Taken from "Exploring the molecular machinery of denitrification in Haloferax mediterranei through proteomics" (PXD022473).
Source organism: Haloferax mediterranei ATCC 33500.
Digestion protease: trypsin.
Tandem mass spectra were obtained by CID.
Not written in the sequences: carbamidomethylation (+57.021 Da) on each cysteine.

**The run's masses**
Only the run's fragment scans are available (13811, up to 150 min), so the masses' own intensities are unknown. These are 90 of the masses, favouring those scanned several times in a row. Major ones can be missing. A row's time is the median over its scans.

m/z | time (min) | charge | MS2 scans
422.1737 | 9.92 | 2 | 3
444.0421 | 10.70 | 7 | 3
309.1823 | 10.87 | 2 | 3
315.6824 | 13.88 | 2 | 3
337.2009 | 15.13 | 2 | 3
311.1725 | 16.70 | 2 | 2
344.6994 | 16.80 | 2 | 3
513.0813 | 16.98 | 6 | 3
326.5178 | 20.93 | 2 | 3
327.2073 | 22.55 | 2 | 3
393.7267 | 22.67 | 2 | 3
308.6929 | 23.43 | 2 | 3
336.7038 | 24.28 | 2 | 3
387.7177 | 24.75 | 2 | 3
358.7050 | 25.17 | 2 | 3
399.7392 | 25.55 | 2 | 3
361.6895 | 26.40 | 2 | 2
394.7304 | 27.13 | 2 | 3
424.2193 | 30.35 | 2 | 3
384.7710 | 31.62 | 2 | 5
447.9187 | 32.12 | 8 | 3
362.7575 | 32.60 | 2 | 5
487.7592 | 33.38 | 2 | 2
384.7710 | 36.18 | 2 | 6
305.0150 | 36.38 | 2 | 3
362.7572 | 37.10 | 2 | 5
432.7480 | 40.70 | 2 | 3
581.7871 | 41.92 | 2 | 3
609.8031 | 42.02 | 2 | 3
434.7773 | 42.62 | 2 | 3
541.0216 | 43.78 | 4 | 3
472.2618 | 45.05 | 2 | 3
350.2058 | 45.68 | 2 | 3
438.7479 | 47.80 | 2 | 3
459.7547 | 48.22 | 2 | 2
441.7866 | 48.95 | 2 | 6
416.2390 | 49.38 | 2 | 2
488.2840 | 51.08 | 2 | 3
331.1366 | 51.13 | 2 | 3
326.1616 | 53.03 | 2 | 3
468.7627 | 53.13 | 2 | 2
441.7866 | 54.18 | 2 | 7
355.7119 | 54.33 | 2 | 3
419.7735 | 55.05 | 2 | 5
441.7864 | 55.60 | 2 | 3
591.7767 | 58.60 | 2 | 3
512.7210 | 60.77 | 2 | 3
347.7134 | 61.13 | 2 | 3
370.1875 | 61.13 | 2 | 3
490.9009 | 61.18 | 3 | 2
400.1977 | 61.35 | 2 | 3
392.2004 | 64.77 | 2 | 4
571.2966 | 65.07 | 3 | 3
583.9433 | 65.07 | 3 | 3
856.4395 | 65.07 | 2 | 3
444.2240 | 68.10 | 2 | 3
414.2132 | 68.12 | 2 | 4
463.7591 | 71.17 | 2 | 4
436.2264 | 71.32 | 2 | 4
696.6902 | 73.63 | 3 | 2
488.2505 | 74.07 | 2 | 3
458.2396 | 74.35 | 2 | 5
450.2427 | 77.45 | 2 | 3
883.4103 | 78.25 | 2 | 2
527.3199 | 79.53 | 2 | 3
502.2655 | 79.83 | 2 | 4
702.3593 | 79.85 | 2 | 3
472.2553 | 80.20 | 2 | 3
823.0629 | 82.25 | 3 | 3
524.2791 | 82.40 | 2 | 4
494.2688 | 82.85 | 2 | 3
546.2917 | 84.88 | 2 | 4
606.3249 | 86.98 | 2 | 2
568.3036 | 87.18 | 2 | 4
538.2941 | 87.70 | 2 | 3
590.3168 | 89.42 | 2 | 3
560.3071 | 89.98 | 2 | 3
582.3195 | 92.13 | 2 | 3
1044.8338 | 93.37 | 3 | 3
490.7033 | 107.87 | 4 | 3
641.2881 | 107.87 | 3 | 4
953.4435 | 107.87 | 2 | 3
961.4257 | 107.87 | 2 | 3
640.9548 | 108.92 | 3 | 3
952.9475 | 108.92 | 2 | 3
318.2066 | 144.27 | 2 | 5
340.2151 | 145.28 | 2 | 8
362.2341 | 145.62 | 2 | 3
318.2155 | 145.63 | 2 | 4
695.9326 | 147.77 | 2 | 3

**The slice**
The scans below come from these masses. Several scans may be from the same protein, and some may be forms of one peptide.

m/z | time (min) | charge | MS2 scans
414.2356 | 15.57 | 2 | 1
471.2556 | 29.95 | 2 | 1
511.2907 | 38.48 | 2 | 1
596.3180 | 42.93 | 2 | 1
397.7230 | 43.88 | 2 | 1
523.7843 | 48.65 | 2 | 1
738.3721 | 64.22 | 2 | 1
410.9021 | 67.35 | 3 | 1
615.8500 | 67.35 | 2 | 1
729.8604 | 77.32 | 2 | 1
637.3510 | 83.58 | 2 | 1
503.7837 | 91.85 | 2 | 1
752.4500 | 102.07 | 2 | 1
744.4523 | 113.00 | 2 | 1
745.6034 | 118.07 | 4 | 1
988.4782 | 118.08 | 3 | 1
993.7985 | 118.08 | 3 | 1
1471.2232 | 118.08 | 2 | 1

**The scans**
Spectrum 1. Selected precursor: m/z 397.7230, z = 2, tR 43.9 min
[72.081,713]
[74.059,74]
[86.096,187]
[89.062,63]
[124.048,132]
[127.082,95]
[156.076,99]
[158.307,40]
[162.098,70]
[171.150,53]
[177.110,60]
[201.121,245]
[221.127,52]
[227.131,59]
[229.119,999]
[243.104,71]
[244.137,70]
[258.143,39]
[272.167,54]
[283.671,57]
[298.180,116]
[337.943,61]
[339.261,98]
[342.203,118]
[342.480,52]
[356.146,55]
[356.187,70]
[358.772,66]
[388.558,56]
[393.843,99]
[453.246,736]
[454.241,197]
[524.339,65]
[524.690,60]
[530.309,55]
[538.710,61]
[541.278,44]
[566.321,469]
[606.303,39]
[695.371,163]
Peak annotations: 156.08 (y1 +H) | 243.10 (y2 +S) | 356.19 (y3 +L) | 453.25 (y4 +P) | 566.32 (y5 +I) | 283.67 (y5 2+) | 695.37 (y6 +E) | 229.12 (b2 +VE) | 342.20 (b3 +I) | 201.12 (a2) | 72.08 (imm(V)) | 86.10 (imm(L/I))
Call: VEIPLSH
Estimated probability: 99%

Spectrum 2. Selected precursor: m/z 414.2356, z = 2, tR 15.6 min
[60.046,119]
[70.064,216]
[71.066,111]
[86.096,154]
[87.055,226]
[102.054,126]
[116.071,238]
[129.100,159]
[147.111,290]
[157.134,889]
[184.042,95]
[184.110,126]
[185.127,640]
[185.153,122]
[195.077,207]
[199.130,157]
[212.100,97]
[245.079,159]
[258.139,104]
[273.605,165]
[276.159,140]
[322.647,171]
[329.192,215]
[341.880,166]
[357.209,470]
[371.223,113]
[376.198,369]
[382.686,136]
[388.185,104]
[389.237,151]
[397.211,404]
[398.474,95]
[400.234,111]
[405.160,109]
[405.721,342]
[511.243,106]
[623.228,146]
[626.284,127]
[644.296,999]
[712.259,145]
Peak annotations: 147.11 (y1 +K) | 276.16 (y2 +E) | 389.24 (y3 +I) | 357.21 (y6 2+ +PQV) | 212.10 (b2 +NP) | 129.10 (y1-H2O) | 258.14 (y2-H2O) | 371.22 (y3-H2O) | 195.08 (b2-NH3) | 87.06 (a1) | 184.11 (a2) | 405.72 (precursor-NH3 2+) | 70.06 (imm(P)) | 86.10 (imm(L/I)) | 102.05 (imm(E))
Call: NPQVIEK
Estimated probability: 99%

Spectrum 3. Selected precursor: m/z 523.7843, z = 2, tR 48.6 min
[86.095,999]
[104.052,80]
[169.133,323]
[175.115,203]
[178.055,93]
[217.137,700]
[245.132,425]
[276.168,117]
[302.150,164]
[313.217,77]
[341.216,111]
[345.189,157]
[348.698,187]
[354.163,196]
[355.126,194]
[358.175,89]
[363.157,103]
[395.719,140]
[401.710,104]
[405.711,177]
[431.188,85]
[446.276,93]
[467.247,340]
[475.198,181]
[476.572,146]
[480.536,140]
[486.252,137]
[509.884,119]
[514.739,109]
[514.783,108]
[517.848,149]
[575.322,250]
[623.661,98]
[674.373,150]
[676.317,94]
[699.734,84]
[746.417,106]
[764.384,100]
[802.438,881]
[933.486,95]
Peak annotations: 276.17 (y2 +TR) | 446.28 (y4 +GL) | 575.32 (y5 +E) | 674.37 (y6 +V) | 802.44 (y8 +GA) | 933.49 (y9 +M) | 467.25 (y9 2+) | 245.13 (b2 +IM) | 302.15 (b3 +G) | 217.14 (a2) | 514.78 (precursor-H2O 2+) | 86.10 (imm(L/I)) | 104.05 (imm(M))
Call: IMGAVEGLTR
Estimated probability: 99%

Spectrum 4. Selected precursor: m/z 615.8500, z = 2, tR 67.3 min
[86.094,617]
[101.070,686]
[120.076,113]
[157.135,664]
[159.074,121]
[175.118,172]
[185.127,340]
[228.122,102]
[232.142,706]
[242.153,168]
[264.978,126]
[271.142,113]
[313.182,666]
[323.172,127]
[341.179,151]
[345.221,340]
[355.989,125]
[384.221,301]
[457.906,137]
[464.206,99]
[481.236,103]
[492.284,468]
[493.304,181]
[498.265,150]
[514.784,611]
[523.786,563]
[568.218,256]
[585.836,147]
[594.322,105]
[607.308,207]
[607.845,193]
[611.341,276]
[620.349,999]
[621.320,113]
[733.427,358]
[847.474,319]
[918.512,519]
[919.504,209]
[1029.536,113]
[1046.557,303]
Peak annotations: 175.12 (y1 +R) | 232.14 (y2 +G) | 345.22 (y3 +L) | 492.28 (y4 +F) | 620.35 (y5 +Q) | 733.43 (y6 +I) | 847.47 (y7 +N) | 918.51 (y8 +A) | 1046.56 (y9 +Q) | 523.79 (y9 2+) | 185.13 (b2 +AL) | 313.18 (b3 +Q) | 384.22 (b4 +A) | 498.27 (b5 +N) | 611.34 (b6 +I) | 1029.54 (y9-NH3) | 481.24 (b5-NH3) | 594.32 (b6-NH3) | 157.14 (a2) | 86.09 (imm(L/I)) | 101.07 (imm(Q))
Call: ALQANIQFLGR
Estimated probability: 99%

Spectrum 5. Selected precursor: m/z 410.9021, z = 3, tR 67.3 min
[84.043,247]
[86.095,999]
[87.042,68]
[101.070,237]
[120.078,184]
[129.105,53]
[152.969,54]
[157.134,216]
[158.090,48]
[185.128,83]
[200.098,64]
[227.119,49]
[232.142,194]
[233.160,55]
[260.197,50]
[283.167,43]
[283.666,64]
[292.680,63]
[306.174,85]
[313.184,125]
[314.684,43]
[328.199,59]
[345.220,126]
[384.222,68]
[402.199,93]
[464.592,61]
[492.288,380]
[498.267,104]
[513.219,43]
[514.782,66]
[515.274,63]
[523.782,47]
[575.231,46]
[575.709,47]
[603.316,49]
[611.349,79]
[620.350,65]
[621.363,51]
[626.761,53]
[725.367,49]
Same neutral mass as scan 4, at another charge and at about the same time. The peaks in common include scan 4's b4, b5, b6, y2, y3, y4, y5 and y9 2+.
Peak annotations: 232.14 (y2 +GR) | 345.22 (y3 +L) | 492.29 (y4 +F) | 620.35 (y5 +Q) | 523.78 (y9 2+) | 185.13 (b2 +AL) | 313.18 (b3 +Q) | 384.22 (b4 +A) | 498.27 (b5 +N) | 611.35 (b6 +I) | 158.09 (y1-NH3) | 328.20 (y3-NH3) | 603.32 (y5-NH3) | 515.27 (y9-NH3 2+) | 157.13 (a2) | 84.04 (imm(Q-NH3)) | 86.10 (imm(L/I)) | 101.07 (imm(Q)) | 120.08 (imm(F))
Call: ALQANIQFLGR
Estimated probability: 99%

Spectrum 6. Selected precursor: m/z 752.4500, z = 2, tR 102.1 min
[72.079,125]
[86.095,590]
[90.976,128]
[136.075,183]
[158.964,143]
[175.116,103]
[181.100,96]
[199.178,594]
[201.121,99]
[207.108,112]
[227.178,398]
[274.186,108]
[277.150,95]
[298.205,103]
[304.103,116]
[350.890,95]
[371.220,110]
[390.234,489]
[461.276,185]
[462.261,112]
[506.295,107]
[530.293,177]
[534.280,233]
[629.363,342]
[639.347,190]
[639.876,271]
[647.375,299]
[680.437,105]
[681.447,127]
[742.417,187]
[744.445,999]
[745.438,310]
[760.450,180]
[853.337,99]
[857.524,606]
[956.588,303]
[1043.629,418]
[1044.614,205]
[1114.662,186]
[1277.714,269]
Peak annotations: 175.12 (y1 +R) | 274.19 (y2 +V) | 744.45 (y6) | 956.59 (y8 +VL) | 1043.63 (y9 +S) | 1114.66 (y10 +A) | 1277.71 (y11 +Y) | 227.18 (b2 +LI) | 390.23 (b3 +Y) | 461.28 (b4 +A) | 647.38 (b6 +SV) | 760.45 (b7 +L) | 857.52 (b8 +P) | 530.29 (b5-H2O) | 629.36 (b6-H2O) | 199.18 (a2) | 72.08 (imm(V)) | 86.10 (imm(L/I)) | 136.08 (imm(Y))
Call: LIYASVLPM(+15.99)ILVR
Estimated probability: 99%

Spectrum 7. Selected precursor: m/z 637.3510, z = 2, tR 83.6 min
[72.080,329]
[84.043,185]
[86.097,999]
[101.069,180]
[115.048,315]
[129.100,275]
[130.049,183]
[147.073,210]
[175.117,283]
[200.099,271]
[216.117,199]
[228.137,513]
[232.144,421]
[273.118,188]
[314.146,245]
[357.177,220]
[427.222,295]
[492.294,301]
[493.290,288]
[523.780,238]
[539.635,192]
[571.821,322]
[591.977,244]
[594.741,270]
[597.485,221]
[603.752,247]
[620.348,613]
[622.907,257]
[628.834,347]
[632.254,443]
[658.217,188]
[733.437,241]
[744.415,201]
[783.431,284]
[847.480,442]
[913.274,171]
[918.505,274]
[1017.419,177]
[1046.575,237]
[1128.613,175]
Relative to scan 4, this peptide measures about 43.00 Da heavier. Shared peaks include scan 4's y1, y2, y4, y5, y6, y7, y8 and y9. Shifted by that mass: scan 4's b2 to 228.14, b4 to 427.22.
Peak annotations: 175.12 (y1 +R) | 232.14 (y2 +G) | 492.29 (y4 +FL) | 620.35 (y5 +Q) | 733.44 (y6 +I) | 847.48 (y7 +N) | 918.51 (y8 +A) | 1046.58 (y9 +Q) | 228.14 (b2 +(+43.01)-AL) | 427.22 (b4 +QA) | 571.82 (y10-NH3 2+) | 628.83 (precursor-NH3 2+) | 314.15 (internal QAN) | 86.10 (imm(L/I))
Call: (+43.01)-ALQANIQFLGR
Estimated probability: 85%
Runners-up: other - 15%

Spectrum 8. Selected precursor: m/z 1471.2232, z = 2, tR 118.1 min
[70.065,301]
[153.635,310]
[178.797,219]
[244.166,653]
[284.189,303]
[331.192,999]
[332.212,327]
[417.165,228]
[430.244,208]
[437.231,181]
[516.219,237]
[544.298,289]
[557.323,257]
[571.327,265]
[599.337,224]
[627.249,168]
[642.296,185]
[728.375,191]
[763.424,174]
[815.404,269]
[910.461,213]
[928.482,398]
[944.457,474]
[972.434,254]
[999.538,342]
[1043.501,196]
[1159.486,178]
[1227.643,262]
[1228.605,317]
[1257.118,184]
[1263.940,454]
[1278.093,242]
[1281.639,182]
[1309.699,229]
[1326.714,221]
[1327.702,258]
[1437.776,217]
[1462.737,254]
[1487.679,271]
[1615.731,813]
Peak annotations: 244.17 (y2 +PK) | 331.19 (y3 +S) | 944.46 (y9) | 1487.68 (y14) | 1615.73 (y16 +GA) | 1228.61 (y24 2+) | 1257.12 (y25 2+ +G) | 599.34 (b6) | 728.38 (b7 +E) | 928.48 (b9 +TV) | 999.54 (b10 +A) | 1227.64 (b12 +DL) | 1326.71 (b13 +V) | 1462.74 (precursor-NH3 2+) | 70.07 (imm(P))
Call: LSDIGIETVADLVGADAEEVGDDINVSPK
Estimated probability: 90%

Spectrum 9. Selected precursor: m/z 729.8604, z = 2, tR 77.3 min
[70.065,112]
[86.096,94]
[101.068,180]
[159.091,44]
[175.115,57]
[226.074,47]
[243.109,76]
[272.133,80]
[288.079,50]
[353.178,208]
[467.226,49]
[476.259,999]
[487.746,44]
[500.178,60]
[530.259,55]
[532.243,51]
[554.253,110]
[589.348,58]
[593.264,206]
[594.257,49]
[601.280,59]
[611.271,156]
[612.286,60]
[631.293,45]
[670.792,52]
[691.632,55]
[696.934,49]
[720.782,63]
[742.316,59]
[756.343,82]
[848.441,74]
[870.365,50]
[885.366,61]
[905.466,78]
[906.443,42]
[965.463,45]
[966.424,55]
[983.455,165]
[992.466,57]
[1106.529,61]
Peak annotations: 175.12 (y1 +R) | 476.26 (y4 +PGF) | 589.35 (y5 +I) | 848.44 (y7 +MQ) | 905.47 (y8 +G) | 1106.53 (y10 +NS) | 353.18 (b3 +(-17.03)-QIQ) | 467.23 (b4 +N) | 554.25 (b5 +S) | 611.27 (b6 +G) | 742.32 (b7 +M) | 870.37 (b8 +Q) | 983.46 (b9 +I) | 487.75 (y9-H2O 2+) | 593.26 (b6-H2O) | 594.26 (b6-NH3) | 965.46 (b9-H2O) | 966.42 (b9-NH3) | 243.11 (internal QN) | 70.07 (imm(P)) | 86.10 (imm(L/I))
Call: (-17.03)-QIQNSGMQIPGFR
Estimated probability: 99%

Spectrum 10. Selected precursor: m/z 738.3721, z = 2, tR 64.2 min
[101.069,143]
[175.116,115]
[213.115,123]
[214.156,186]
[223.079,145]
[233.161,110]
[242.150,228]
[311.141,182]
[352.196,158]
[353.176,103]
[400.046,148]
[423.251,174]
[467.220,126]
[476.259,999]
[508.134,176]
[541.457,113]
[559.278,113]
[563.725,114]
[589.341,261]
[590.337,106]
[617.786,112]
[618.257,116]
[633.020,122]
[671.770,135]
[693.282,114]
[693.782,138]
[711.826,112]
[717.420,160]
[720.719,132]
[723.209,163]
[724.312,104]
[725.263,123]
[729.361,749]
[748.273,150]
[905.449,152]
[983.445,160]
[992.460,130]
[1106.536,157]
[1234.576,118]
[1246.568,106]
Against scan 9, the neutral mass is about 17.02 Da heavier. Shared peaks include that scan's y1, y4, y5, y8 and y10.
Peak annotations: 175.12 (y1 +R) | 476.26 (y4 +PGF) | 589.34 (y5 +I) | 905.45 (y8 +GMQ) | 1106.54 (y10 +NS) | 1234.58 (y11 +Q) | 242.15 (b2 +QI) | 352.20 (b3-H2O) | 353.18 (b3-NH3) | 467.22 (b4-NH3) | 983.45 (b9-NH3) | 101.07 (a1) | 214.16 (a2) | 729.36 (precursor-H2O 2+)
Call: QIQNSGMQIPGFR
Estimated probability: 99%

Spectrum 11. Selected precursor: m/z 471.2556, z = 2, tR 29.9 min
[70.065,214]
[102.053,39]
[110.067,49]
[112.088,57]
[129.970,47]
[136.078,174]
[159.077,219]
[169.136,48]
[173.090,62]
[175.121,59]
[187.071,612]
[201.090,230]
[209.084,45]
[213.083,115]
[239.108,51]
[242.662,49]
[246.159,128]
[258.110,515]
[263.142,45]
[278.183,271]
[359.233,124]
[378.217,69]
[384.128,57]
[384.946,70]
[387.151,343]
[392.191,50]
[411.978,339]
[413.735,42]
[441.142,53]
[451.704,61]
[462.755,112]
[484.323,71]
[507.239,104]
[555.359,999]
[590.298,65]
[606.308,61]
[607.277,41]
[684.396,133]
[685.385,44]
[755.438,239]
Peak annotations: 175.12 (y1 +R) | 246.16 (y2 +A) | 555.36 (y5 +PVL) | 278.18 (y5 2+) | 684.40 (y6 +E) | 755.44 (y7 +A) | 378.22 (y7 2+) | 413.74 (y8 2+ +A) | 187.07 (b2 +DA) | 258.11 (b3 +A) | 387.15 (b4 +E) | 159.08 (a2) | 70.07 (imm(P)) | 102.05 (imm(E)) | 112.09 (imm(R-NH3))
Call: DAAEPVLAR
Estimated probability: 99%

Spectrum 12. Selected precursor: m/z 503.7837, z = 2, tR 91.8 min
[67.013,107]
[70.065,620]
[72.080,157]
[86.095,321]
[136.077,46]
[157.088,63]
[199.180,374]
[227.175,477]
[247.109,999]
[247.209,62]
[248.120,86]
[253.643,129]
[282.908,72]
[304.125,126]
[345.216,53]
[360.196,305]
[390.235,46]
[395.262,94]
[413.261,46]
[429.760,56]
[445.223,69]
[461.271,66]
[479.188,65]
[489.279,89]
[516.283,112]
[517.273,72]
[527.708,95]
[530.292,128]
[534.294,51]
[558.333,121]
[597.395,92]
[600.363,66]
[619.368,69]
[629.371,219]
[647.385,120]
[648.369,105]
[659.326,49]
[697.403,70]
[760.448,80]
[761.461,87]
Against scan 6, this peptide measures about 497.33 Da lighter. The peaks in common include that scan's b2, b3, b4, b6 and b7. Shifted by that mass: that scan's y6 to 247.11 (y2 here).
Peak annotations: 247.11 (y2 +PM) | 360.20 (y3 +L) | 227.18 (b2 +LI) | 390.24 (b3 +Y) | 461.27 (b4 +A) | 647.39 (b6 +SV) | 760.45 (b7 +L) | 530.29 (b5-H2O) | 629.37 (b6-H2O) | 199.18 (a2) | 70.07 (imm(P)) | 72.08 (imm(V)) | 86.10 (imm(L/I)) | 136.08 (imm(Y))
Call: LIYASVLPM
Estimated probability: 95%

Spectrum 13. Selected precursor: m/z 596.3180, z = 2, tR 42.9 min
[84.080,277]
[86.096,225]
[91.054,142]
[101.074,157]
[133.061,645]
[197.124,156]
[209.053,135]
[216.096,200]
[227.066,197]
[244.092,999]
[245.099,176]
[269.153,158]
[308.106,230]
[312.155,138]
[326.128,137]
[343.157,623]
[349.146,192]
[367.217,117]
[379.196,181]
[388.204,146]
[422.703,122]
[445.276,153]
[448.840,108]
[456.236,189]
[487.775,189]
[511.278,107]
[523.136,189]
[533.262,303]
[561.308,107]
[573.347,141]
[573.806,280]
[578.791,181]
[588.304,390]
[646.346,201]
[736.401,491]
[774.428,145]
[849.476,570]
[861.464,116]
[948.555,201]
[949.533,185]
Peak annotations: 445.28 (y4) | 736.40 (y6 +YQ) | 849.48 (y7 +L) | 948.56 (y8 +V) | 244.09 (b2 +DQ) | 343.16 (b3 +V) | 227.07 (b2-NH3) | 216.10 (a2) | 84.08 (imm(K-NH3)) | 86.10 (imm(L/I))
Call: DQVLYQGLQK
Estimated probability: 90%

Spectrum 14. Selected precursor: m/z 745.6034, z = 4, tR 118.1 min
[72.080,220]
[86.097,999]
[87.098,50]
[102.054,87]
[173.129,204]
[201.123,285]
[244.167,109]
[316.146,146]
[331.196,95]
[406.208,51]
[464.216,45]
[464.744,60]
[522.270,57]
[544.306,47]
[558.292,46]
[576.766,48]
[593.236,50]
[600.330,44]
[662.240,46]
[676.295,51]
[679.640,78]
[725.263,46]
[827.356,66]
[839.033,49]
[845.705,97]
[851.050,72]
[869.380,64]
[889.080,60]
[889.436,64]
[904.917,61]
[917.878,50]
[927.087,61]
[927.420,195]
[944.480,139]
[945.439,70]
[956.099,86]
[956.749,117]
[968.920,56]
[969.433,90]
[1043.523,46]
Peak annotations: 244.17 (y2 +PK) | 331.20 (y3 +S) | 544.31 (y5 +NV) | 944.48 (y9) | 1043.52 (y10 +V) | 522.27 (y10 2+) | 827.36 (y16 2+) | 201.12 (b2 +LS) | 316.15 (b3 +D) | 464.22 (y9-NH3 2+) | 173.13 (a2) | 72.08 (imm(V)) | 86.10 (imm(L/I)) | 102.05 (imm(E))
Call: LSDIGIETVADLVGADAEEVGDDINVSPK, carrying a calcium ion in place of two protons (+37.947 Da) at an undetermined site
Estimated probability: 40%
Runners-up: other - 60%

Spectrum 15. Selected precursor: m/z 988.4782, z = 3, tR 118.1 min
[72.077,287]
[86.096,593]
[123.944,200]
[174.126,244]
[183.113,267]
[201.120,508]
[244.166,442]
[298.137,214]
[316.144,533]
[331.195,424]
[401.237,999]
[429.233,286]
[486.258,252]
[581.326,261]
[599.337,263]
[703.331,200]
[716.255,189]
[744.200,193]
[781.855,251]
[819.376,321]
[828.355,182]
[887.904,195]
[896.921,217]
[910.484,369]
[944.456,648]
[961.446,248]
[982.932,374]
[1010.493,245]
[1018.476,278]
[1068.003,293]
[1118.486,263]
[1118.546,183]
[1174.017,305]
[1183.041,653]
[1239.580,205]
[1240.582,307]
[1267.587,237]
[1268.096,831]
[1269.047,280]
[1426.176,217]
Peak annotations: 244.17 (y2 +PK) | 331.20 (y3 +S) | 944.46 (y9) | 819.38 (y16 2+) | 982.93 (y19 2+ +DLV) | 1018.48 (y20 2+ +A) | 1068.00 (y21 2+ +V) | 1118.55 (y22 2+ +T) | 1183.04 (y23 2+ +E) | 1239.58 (y24 2+ +I) | 1268.10 (y25 2+ +G) | 201.12 (b2 +LS) | 316.14 (b3 +D) | 429.23 (b4 +I) | 486.26 (b5 +G) | 599.34 (b6 +I) | 781.86 (y15-H2O 2+) | 183.11 (b2-H2O) | 298.14 (b3-H2O) | 581.33 (b6-H2O) | 910.48 (b9-H2O) | 401.24 (a4) | 86.10 (imm(L/I))
Call: LSDIGIETVADLVGADAEEVGDDINVSPK with a sodium ion in place of a proton (+21.982 Da); the site is not settled
Estimated probability: 40%
Runners-up: other - 60%

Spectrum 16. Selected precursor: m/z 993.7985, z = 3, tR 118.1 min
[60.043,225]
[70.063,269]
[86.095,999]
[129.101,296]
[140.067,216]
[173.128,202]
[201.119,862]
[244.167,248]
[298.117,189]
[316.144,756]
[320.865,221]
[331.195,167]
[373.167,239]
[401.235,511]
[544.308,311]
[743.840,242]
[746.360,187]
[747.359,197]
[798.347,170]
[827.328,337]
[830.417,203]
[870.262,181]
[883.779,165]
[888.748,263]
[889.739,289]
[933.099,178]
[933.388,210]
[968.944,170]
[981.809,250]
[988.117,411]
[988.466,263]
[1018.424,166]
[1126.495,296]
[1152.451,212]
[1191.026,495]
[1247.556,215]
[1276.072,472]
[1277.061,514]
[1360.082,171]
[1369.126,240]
Peak annotations: 244.17 (y2 +PK) | 331.20 (y3 +S) | 544.31 (y5 +NV) | 1126.50 (y22 2+) | 1191.03 (y23 2+ +E) | 1247.56 (y24 2+ +I) | 1276.07 (y25 2+ +G) | 888.75 (y26 3+ +I) | 201.12 (b2 +LS) | 316.14 (b3 +D) | 129.10 (y1-H2O) | 173.13 (a2) | 988.12 (precursor-NH3 3+) | 373.17 (internal SDIG) | 60.04 (imm(S)) | 70.06 (imm(P)) | 86.10 (imm(L/I))
Call: LSDIGIETVADLVGADAEEVGDDINVSPK + a calcium ion in place of two protons (+37.947 Da) (site open)
Estimated probability: 40%
Runners-up: other - 60%

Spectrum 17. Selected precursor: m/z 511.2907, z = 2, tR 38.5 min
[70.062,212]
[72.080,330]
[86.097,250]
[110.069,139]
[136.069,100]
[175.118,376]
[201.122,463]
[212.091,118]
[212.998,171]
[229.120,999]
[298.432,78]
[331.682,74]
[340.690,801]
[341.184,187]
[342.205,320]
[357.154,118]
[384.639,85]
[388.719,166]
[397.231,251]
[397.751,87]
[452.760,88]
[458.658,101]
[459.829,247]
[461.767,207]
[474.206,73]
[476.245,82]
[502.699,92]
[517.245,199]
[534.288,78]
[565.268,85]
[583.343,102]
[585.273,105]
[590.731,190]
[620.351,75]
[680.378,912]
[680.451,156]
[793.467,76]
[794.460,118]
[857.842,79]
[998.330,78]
Relative to scan 1, the neutral mass is about 227.14 Da heavier. Recurring here: scan 1's b2 and b3. Moved by the same mass, divided by the ion's charge: scan 1's y4 to 680.38 (y6 here), y5 to 793.47 (y7 here), y5 2+ to 397.23 (y7 2+ here).
Peak annotations: 175.12 (y1 +R) | 680.38 (y6) | 340.69 (y6 2+) | 793.47 (y7 +I) | 397.23 (y7 2+) | 461.77 (y8 2+ +E) | 229.12 (b2 +VE) | 342.21 (b3 +I) | 388.72 (b7 2+) | 452.76 (y8-H2O 2+) | 201.12 (a2) | 70.06 (imm(P)) | 72.08 (imm(V)) | 86.10 (imm(L/I)) | 110.07 (imm(H))
Call: VEIPLSHAR
Estimated probability: 98%

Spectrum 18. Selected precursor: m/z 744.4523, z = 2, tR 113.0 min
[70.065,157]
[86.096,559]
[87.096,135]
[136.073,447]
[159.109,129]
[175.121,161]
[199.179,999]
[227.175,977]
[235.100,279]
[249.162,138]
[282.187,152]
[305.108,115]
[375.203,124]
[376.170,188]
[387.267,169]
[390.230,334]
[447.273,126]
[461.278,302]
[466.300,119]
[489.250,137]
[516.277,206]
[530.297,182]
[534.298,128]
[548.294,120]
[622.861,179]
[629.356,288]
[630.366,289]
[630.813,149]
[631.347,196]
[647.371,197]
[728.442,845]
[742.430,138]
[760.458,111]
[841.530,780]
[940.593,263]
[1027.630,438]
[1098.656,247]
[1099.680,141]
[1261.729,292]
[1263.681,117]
Against scan 6, this peptide measures about 16.00 Da lighter. Recurring here: that scan's b2, b4, b6, b7 and y1. Moved by the same mass: that scan's y6 to 728.44, y8 to 940.59, y9 to 1027.63, y10 to 1098.66, y11 to 1261.73.
Peak annotations: 175.12 (y1 +R) | 387.27 (y3 +LV) | 728.44 (y6 +PMI) | 841.53 (y7 +L) | 940.59 (y8 +V) | 1027.63 (y9 +S) | 1098.66 (y10 +A) | 1261.73 (y11 +Y) | 227.18 (b2 +LI) | 461.28 (b4 +YA) | 647.37 (b6 +SV) | 760.46 (b7 +L) | 622.86 (y11-NH3 2+) | 530.30 (b5-H2O) | 629.36 (b6-H2O) | 199.18 (a2) | 70.07 (imm(P)) | 86.10 (imm(L/I)) | 136.07 (imm(Y))
Call: LIYASVLPMILVR
Estimated probability: 99%

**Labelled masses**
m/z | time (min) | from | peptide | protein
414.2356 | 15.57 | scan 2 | NPQVIEK | secY
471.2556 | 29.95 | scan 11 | DAAEPVLAR | secY
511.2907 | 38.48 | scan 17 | VEIPLSHAR | secY
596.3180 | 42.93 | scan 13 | DQVLYQGLQK | secY
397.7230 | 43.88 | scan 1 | VEIPLSH | secY
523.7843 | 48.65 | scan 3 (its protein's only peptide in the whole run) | IMGAVEGLTR | ileS (rests on one peptide)
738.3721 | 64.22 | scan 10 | QIQNSGMQIPGFR | secY
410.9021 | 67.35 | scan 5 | ALQANIQFLGR | secY
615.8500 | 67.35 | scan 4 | ALQANIQFLGR | secY
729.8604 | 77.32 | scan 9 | (-17.03)-QIQNSGMQIPGFR | secY
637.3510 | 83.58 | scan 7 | (+43.01)-ALQANIQFLGR | secY
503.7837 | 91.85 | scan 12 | LIYASVLPM | secY
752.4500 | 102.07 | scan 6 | LIYASVLPM(+15.99)ILVR | secY
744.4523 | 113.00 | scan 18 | LIYASVLPMILVR | secY
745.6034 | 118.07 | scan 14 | LSDIGIETVADLVGADAEEVGDDINVSPK with a calcium ion in place of two protons (+37.947 Da) (unlocalised) (only a guess) | Helix-hairpin-helix domain-containing protein (I3R2D4), if the peptide is right
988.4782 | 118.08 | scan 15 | LSDIGIETVADLVGADAEEVGDDINVSPK and a sodium ion in place of a proton (+21.982 Da), position not fixed by the fragments (only a guess) | Helix-hairpin-helix domain-containing protein (I3R2D4), if the peptide is right
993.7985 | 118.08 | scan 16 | LSDIGIETVADLVGADAEEVGDDINVSPK + a calcium ion in place of two protons (+37.947 Da) (site open) (only a guess) | Helix-hairpin-helix domain-containing protein (I3R2D4), if the peptide is right
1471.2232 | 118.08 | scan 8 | LSDIGIETVADLVGADAEEVGDDINVSPK | Helix-hairpin-helix domain-containing protein (I3R2D4)

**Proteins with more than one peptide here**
- Scans 1, 2, 4, 5, 6, 7, 9, 10, 11, 12, 13, 17 and 18: 9 peptides of Protein translocase subunit SecY (secY, I3R7N6). These scans cover residues 5-13, 108-117, 267-275, 287-310, 398-410 and 412-418 of its 489 residues.